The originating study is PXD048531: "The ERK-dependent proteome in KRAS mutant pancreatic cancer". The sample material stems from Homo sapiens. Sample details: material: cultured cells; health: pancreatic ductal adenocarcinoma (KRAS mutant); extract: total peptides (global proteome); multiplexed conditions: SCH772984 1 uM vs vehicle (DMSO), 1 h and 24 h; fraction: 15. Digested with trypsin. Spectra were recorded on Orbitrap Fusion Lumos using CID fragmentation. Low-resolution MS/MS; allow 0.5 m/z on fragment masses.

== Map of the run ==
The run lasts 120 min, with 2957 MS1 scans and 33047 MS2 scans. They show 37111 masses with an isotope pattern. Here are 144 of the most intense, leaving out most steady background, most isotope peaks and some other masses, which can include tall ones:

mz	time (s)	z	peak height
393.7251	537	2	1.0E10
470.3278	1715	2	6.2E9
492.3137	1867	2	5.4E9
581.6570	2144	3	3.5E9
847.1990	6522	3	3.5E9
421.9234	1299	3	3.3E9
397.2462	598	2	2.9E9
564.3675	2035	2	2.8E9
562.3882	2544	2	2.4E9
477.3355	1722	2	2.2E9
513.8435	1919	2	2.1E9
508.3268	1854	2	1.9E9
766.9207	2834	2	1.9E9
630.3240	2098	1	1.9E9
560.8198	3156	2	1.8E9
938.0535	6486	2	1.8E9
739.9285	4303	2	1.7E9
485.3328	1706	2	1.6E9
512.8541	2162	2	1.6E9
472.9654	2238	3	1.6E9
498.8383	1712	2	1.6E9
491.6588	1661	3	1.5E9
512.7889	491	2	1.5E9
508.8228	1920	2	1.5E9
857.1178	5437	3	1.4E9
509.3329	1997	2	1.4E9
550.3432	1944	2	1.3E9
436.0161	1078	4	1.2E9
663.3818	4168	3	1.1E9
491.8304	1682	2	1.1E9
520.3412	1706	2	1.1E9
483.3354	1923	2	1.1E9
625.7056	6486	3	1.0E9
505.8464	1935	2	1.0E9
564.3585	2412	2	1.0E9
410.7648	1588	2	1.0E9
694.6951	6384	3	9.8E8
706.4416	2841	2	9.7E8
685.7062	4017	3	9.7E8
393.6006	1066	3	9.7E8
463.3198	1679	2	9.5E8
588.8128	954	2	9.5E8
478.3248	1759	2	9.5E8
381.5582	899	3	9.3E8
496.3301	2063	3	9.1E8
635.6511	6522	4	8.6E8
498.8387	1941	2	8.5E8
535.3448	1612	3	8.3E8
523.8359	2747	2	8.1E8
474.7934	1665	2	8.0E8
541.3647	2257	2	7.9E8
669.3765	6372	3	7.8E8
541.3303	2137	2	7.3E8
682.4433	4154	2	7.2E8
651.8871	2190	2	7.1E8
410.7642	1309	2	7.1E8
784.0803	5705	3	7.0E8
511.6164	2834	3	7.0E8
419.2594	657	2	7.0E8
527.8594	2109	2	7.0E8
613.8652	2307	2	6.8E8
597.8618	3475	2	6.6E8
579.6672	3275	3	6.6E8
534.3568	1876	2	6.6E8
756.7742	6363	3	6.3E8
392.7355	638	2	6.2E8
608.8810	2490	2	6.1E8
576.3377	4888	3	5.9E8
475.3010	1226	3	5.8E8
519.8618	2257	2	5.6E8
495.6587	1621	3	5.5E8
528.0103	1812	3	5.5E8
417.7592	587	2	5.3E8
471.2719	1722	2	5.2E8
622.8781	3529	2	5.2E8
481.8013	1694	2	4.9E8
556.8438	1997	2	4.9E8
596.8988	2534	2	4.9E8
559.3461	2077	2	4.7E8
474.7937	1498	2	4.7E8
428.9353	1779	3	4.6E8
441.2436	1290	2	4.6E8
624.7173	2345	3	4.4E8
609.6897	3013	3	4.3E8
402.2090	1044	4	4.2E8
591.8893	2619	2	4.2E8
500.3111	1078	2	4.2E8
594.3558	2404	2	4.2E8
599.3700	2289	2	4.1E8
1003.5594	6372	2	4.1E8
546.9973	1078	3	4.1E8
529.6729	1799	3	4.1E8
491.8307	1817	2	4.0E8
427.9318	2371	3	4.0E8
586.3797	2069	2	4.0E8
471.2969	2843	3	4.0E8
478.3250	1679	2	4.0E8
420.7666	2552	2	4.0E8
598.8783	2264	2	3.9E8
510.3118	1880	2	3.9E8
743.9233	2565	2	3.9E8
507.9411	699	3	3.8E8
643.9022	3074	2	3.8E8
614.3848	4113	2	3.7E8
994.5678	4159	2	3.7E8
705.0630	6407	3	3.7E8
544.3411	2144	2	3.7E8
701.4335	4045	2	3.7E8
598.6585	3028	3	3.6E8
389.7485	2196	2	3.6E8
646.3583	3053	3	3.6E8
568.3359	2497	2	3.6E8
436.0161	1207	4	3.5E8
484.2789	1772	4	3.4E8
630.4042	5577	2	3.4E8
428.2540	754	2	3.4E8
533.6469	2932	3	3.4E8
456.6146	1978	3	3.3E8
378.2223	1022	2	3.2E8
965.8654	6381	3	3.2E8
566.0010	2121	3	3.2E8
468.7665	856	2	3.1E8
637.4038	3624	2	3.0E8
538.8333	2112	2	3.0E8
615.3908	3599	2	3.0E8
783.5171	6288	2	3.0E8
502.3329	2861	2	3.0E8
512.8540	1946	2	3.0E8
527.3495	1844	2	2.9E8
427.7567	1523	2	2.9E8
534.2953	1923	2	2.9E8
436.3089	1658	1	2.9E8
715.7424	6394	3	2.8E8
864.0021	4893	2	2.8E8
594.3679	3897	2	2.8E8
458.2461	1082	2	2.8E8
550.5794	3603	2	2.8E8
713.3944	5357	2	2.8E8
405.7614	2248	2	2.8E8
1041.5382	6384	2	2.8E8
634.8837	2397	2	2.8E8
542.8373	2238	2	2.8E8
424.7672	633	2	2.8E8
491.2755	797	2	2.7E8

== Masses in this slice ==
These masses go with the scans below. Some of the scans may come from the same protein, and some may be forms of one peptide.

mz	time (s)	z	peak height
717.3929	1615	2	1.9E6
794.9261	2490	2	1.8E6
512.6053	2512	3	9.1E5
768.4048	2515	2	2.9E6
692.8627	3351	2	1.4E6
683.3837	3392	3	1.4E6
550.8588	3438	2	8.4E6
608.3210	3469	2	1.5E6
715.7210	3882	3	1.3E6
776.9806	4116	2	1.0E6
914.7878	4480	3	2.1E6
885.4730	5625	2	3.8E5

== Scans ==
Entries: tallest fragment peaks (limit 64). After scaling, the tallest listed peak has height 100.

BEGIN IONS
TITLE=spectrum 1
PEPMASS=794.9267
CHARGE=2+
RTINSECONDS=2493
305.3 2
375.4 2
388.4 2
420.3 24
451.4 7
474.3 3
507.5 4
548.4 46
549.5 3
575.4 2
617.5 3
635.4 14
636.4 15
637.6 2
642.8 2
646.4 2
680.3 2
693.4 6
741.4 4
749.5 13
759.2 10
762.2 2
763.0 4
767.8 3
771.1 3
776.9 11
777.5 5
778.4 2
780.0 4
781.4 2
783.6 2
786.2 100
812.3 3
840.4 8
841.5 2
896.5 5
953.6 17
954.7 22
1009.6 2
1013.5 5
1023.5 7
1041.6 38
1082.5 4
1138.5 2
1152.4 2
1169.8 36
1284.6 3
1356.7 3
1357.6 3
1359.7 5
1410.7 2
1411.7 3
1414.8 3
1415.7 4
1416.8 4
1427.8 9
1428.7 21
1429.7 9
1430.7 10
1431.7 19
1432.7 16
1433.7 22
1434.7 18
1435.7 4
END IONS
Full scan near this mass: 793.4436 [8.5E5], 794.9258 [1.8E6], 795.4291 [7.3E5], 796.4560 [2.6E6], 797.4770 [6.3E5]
Fragment assignments: 451.4 [y1] | 548.4 [y2] | 635.4 [y3] | 749.5 [y4] | 375.4 [y4²⁺] | 896.5 [y5] | 953.6 [y6] | 1082.5 [y7] | 1169.8 [y8] | 420.3 [b1] | 507.5 [b2] | 636.4 [b3] | 693.4 [b4] | 840.4 [b5] | 954.7 [b6] | 1041.6 [b7] | 1138.5 [b8] | 617.5 [y3-H2O] | 1023.5 [b7-H2O] | 1013.5 [a7] | 786.2 [parent-H2O²⁺] | 549.5 [y2 13C] | 841.5 [b5 13C]
Candidate: [+304.2071]-DSEGFNSPK[+304.2071]
Probability: 0.99
Lower-ranked matches: none found
Protein: Centriolar coiled-coil protein of 110 kDa (CCP110, O43303)

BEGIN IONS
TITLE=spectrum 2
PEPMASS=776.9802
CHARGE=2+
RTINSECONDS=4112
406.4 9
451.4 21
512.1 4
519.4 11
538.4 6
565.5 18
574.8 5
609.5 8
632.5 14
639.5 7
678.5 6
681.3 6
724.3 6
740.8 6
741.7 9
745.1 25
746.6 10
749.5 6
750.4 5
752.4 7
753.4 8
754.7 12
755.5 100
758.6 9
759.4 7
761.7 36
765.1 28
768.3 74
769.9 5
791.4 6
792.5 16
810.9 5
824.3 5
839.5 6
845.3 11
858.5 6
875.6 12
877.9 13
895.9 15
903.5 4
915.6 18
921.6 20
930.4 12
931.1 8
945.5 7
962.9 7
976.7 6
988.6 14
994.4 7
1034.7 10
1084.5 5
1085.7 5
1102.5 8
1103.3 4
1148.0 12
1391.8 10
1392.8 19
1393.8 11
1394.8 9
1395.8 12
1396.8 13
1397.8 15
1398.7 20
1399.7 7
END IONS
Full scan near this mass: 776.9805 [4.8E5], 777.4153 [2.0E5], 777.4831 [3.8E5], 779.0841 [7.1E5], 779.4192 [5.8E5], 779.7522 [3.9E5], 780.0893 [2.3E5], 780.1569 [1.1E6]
Fragment assignments: 451.4 [y1] | 565.5 [y2] | 678.5 [y3] | 792.5 [y4] | 921.6 [y5] | 1034.7 [y6] | 406.4 [b1] | 519.4 [b2] | 632.5 [b3] | 875.6 [b5] | 988.6 [b6] | 1102.5 [b7] | 903.5 [y5-H2O] | 858.5 [b5-NH3] | 1085.7 [b7-NH3] | 768.3 [parent-H2O²⁺]
Candidate: [+304.2071]-TLIENLNK[+304.2071]
Probability: 0.99
Lower-ranked matches: none found
Protein: ER degradation-enhancing alpha-mannosidase-like protein 3 (EDEM3, Q9BZQ6)

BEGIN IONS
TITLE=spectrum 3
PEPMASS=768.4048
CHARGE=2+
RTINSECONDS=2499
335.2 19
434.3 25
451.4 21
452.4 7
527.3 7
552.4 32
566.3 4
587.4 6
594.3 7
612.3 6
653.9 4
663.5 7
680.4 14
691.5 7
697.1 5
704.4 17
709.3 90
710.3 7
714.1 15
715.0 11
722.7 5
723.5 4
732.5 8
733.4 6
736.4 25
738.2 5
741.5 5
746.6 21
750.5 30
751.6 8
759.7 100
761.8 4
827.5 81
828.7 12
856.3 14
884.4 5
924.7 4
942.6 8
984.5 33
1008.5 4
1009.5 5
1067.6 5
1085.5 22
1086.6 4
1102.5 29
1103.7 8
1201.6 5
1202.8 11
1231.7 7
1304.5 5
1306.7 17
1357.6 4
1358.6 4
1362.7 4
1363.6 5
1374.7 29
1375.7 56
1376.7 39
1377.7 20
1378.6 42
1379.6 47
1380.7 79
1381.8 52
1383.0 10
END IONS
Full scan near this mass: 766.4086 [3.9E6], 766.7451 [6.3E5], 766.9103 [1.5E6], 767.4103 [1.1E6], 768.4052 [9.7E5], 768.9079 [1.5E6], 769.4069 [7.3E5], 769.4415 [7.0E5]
Fragment assignments: 451.4 [y1] | 552.4 [y2] | 680.4 [y3] | 827.5 [y4] | 942.6 [y5] | 1102.5 [y6] | 434.3 [b1] | 594.3 [b2] | 709.3 [b3] | 856.3 [b4] | 984.5 [b5] | 1085.5 [b6] | 1067.6 [b6-H2O] | 566.3 [a2] | 759.7 [parent-H2O²⁺] | 452.4 [y1 13C] | 710.3 [b3 13C] | 828.7 [y4 13C] | 1086.6 [b6 13C] | 1103.7 [y6 13C]
Candidate: [+304.2071]-EC[+57.0215]DFQTK[+304.2071]
Probability: 0.99
Lower-ranked matches: none found
Protein: Myeloid differentiation primary response protein MyD88 (MYD88, Q99836)

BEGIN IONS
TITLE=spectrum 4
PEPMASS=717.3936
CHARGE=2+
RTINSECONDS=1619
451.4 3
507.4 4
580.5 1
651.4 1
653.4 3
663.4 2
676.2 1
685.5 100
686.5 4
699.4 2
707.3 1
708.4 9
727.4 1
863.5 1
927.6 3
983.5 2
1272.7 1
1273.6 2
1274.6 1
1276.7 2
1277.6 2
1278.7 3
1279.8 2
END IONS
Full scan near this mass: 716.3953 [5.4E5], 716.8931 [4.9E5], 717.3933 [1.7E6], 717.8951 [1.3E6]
Fragment assignments: 451.4 [y1] | 927.6 [y5] | 507.4 [b2] | 983.5 [b6] | 708.4 [parent-H2O²⁺]
Candidate: [+304.2071]-SDTVM[+15.9949]EK[+304.2071]
Probability: 0.90
Lower-ranked matches: none found
Protein: Abasic site processing protein HMCES (HMCES, Q96FZ2)

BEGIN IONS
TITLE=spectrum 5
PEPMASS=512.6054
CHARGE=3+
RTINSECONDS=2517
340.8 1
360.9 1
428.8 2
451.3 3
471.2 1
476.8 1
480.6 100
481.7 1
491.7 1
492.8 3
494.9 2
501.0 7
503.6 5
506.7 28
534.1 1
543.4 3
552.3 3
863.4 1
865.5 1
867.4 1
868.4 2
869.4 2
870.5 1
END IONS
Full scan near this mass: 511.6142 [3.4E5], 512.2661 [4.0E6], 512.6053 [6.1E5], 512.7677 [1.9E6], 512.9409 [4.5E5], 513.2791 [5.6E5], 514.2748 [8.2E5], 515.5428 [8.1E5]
Fragment assignments: 451.3 [y1] | 552.3 [y2] | 428.8 [b4²⁺] | 492.8 [b5²⁺] | 506.7 [parent-H2O³⁺]
Candidate: [+304.2071]-EC[+57.0215]DFQTK[+304.2071]
Probability: 0.95
Lower-ranked matches: none found
Protein: Myeloid differentiation primary response protein MyD88 (MYD88, Q99836)

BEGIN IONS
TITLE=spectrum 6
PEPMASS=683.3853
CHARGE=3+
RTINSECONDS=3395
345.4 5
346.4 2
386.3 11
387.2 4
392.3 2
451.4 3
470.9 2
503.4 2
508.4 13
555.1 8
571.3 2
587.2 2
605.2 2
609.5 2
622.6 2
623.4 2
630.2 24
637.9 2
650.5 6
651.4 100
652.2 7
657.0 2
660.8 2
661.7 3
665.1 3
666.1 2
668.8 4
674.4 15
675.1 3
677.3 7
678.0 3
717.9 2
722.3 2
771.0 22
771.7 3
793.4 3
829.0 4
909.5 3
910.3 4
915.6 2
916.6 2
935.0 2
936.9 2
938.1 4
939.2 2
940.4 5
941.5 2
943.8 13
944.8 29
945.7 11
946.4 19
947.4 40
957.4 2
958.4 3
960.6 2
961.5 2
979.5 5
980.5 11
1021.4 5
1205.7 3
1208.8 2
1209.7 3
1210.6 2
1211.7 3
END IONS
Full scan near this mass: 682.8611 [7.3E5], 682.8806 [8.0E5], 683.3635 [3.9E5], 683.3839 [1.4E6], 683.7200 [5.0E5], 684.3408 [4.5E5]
Fragment assignments: 451.4 [y1] | 508.4 [y2] | 940.4 [y6] | 470.9 [y6²⁺] | 793.4 [y11²⁺] | 829.0 [y12²⁺] | 392.3 [b1] | 1205.7 [b8] | 771.0 [b11²⁺] | 941.5 [y6 13C]
Candidate: [+304.2071]-SATLQFRPGYDGK[+304.2071]
Probability: 0.90
Lower-ranked matches: none found
Protein: Protein sidekick-1 (SDK1, Q7Z5N4)

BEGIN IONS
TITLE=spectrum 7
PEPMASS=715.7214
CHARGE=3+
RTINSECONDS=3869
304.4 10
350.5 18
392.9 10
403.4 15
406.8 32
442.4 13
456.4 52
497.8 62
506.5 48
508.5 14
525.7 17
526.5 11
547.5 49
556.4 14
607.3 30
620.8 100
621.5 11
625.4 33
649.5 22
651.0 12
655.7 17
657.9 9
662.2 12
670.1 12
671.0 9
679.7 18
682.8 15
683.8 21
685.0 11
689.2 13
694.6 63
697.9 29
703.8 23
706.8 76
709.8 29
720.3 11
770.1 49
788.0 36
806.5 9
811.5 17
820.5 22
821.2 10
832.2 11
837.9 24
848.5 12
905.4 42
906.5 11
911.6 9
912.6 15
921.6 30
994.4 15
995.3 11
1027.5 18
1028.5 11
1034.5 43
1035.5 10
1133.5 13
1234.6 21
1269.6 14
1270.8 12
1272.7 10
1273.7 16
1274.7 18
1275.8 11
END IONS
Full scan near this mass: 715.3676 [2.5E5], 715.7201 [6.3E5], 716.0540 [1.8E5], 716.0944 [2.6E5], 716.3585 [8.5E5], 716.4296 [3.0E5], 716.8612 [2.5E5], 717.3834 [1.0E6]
Fragment assignments: 607.3 [y5] | 720.3 [y6] | 848.5 [y7] | 905.4 [y8] | 1034.5 [y9] | 1133.5 [y10] | 1234.6 [y11] | 821.2 [y15²⁺] | 350.5 [b4²⁺] | 406.8 [b5²⁺] | 911.6 [b6] | 456.4 [b6²⁺] | 556.4 [b8²⁺] | 620.8 [b9²⁺] | 649.5 [b10²⁺] | 770.1 [b12²⁺] | 820.5 [b13²⁺] | 921.6 [b15²⁺] | 811.5 [b13-H2O²⁺] | 912.6 [b15-H2O²⁺] | 709.8 [parent-H2O³⁺] | 906.5 [y8 13C] | 1035.5 [y9 13C]
Candidate: [+304.2071]-VTHGLVTVEGQLTSDER
Probability: 0.99
Lower-ranked matches: none found
Protein: Centriolar coiled-coil protein of 110 kDa (CCP110, O43303)

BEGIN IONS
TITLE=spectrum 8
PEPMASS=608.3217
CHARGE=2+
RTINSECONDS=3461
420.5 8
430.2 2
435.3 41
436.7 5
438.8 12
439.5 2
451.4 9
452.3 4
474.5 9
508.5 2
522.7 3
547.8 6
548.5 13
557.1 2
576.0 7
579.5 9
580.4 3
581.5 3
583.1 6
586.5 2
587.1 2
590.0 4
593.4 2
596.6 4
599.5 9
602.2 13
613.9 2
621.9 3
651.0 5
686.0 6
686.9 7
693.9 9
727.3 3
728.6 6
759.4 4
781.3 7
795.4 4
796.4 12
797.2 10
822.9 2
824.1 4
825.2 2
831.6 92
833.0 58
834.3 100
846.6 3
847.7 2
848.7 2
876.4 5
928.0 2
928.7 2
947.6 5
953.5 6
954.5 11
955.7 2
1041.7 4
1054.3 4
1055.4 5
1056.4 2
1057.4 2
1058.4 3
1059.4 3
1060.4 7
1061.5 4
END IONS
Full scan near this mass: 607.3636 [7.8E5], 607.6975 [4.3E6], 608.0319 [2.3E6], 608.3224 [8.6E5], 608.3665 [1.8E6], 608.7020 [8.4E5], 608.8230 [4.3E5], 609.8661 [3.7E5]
Fragment assignments: 435.3 [y3] | 796.4 [y6] | 781.3 [b4] | 1041.7 [b6] | 599.5 [parent-H2O²⁺]
Candidate: [+304.2071]-DTMEFIR
Probability: 0.75
Lower-ranked matches: none found
Protein: Centriolar coiled-coil protein of 110 kDa (CCP110, O43303), if the peptide is right

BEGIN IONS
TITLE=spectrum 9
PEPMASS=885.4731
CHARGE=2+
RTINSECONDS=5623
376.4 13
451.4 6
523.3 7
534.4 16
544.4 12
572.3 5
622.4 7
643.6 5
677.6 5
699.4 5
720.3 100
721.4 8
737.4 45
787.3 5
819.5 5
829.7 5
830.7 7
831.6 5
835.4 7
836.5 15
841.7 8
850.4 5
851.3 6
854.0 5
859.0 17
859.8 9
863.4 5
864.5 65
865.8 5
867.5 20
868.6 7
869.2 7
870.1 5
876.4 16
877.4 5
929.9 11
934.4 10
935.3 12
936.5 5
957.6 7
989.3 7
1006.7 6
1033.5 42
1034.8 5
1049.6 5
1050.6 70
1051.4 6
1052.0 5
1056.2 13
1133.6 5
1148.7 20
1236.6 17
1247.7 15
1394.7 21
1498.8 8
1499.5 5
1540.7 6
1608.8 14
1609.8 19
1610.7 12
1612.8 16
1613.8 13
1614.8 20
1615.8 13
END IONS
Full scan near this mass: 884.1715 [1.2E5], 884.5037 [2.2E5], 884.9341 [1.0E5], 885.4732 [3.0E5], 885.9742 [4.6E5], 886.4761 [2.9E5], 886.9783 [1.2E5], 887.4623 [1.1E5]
Fragment assignments: 534.4 [y4] | 720.3 [y6] | 835.4 [y7] | 934.4 [y8] | 1033.5 [y9] | 1148.7 [y10] | 1247.7 [y11] | 1394.7 [y12] | 376.4 [b1] | 523.3 [b2] | 622.4 [b3] | 737.4 [b4] | 836.5 [b5] | 1050.6 [b7] | 1236.6 [b9] | 1498.8 [b11] | 876.4 [parent-H2O²⁺] | 721.4 [y6 13C]
Candidate: [+304.2071]-AFVDVVN[+0.9840]GEYVPR
Probability: 0.99
Lower-ranked matches: none found
Protein: Isoform 4 of Unconventional prefoldin RPB5 interactor 1 (URI1, O94763-4) (or a close relative)

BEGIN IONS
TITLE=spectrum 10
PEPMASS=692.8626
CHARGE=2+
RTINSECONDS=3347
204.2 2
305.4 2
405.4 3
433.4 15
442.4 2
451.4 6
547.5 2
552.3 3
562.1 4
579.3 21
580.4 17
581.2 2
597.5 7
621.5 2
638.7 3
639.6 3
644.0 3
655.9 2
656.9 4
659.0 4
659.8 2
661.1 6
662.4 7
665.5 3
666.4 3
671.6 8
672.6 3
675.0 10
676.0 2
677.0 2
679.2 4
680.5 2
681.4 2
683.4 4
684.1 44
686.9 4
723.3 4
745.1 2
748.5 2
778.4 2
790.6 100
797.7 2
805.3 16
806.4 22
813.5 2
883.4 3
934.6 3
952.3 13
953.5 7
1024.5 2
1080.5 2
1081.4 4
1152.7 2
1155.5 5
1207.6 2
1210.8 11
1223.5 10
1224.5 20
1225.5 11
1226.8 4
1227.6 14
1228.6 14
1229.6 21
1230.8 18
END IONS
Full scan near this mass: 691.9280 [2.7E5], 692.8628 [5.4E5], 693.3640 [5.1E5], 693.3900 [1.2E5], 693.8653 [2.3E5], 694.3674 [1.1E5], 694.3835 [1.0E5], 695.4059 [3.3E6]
Fragment assignments: 579.3 [y4] | 805.3 [y6] | 952.3 [y7] | 433.4 [b1] | 806.4 [b4] | 1081.4 [b6] | 1210.8 [b7] | 405.4 [a1] | 552.3 [a2] | 778.4 [a4] | 684.1 [parent-H2O²⁺]
Candidate: [+304.2071]-QFPEFQER
Probability: 0.99
Lower-ranked matches: none found
Protein: Nucleolar protein 4-like (NOL4L, Q96MY1)

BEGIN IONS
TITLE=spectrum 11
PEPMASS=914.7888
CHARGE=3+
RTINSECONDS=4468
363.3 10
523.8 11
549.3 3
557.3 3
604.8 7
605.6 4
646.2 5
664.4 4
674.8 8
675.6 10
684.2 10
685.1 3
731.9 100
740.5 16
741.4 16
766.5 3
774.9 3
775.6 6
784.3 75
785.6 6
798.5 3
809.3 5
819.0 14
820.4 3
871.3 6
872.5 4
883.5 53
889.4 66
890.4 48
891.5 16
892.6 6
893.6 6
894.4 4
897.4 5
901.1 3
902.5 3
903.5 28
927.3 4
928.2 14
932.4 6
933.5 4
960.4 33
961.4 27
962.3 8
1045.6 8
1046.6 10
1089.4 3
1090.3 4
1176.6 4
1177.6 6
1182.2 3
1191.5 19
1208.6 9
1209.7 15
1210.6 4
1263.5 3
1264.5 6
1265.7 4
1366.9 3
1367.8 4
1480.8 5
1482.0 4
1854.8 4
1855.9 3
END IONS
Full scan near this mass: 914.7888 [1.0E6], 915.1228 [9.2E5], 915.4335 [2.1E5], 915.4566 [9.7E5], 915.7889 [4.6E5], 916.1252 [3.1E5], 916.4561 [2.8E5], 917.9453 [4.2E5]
Fragment assignments: 363.3 [y3] | 549.3 [y5] | 664.4 [y6] | 889.4 [y8] | 960.4 [y9] | 1089.4 [y10] | 1176.6 [y11] | 1263.5 [y12] | 932.4 [b6] | 1045.6 [b7] | 523.8 [b7²⁺] | 1208.6 [b8] | 1265.7 [b9] | 684.2 [b10²⁺] | 740.5 [b11²⁺] | 784.3 [b12²⁺] | 646.2 [y6-H2O] | 871.3 [y8-H2O] | 731.9 [b11-H2O²⁺] | 774.9 [b12-H2O²⁺] | 872.5 [y8-H2O 13C] | 890.4 [y8 13C] | 933.5 [b6 13C]
Candidate: [+304.2071]-NNQSALLYGTLSSEAPQDGESTR
Probability: 0.99
Lower-ranked matches: none found
Protein: Complex I intermediate-associated protein 30, mitochondrial (NDUFAF1, Q9Y375)

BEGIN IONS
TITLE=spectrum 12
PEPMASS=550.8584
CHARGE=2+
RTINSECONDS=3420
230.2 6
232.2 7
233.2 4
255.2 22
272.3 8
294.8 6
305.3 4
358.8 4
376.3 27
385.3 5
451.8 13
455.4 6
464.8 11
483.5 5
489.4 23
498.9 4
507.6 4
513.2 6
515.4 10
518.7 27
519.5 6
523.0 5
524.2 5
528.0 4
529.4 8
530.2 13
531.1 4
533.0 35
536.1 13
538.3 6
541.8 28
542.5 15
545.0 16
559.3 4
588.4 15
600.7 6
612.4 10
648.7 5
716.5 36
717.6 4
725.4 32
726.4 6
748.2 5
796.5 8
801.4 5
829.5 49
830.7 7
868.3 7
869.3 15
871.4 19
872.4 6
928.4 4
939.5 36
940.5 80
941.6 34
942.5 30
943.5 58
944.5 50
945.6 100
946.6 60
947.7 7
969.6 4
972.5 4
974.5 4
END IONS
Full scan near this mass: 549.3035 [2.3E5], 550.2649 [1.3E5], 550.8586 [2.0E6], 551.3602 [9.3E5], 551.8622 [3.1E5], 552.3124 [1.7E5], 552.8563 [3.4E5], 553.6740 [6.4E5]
Fragment assignments: 385.3 [y3] | 612.4 [y5] | 725.4 [y6] | 376.3 [b1] | 489.4 [b2] | 588.4 [b3] | 716.5 [b4] | 829.5 [b5] | 255.2 [y2-NH3] | 541.8 [parent-H2O²⁺] | 717.6 [b4 13C] | 726.4 [y6 13C] | 830.7 [b5 13C]
Candidate: [+304.2071]-ALVQLPR
Probability: 0.95
Lower-ranked matches: none found
Protein: G-patch domain and KOW motifs-containing protein (GPKOW, Q92917) (or a close relative)

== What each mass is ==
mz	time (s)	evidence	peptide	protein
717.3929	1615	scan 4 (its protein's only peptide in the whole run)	[+304.2071]-SDTVM[+15.9949]EK[+304.2071]	HMCES (rests on one peptide)
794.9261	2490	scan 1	[+304.2071]-DSEGFNSPK[+304.2071]	CCP110
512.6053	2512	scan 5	[+304.2071]-EC[+57.0215]DFQTK[+304.2071]	MYD88
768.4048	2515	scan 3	[+304.2071]-EC[+57.0215]DFQTK[+304.2071]	MYD88
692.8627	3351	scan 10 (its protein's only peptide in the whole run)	[+304.2071]-QFPEFQER	NOL4L (rests on one peptide)
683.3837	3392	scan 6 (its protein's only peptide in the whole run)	[+304.2071]-SATLQFRPGYDGK[+304.2071]	SDK1 (rests on one peptide)
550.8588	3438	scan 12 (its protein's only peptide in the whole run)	[+304.2071]-ALVQLPR	GPKOW (or a close relative) (rests on one peptide)
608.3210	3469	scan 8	[+304.2071]-DTMEFIR (uncertain)	CCP110, if the peptide is right
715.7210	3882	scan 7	[+304.2071]-VTHGLVTVEGQLTSDER	CCP110
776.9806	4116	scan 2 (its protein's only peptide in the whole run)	[+304.2071]-TLIENLNK[+304.2071]	EDEM3 (rests on one peptide)
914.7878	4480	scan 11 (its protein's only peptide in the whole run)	[+304.2071]-NNQSALLYGTLSSEAPQDGESTR	NDUFAF1 (rests on one peptide)
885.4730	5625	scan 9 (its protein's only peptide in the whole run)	[+304.2071]-AFVDVVN[+0.9840]GEYVPR	URI1 (or a close relative) (rests on one peptide)

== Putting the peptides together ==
- Scans 1 and 7: 2 peptides of Centriolar coiled-coil protein of 110 kDa (CCP110, O43303). These scans cover residues 164-172 and 473-489 of its 1012 residues. Scan 8 may belong here too.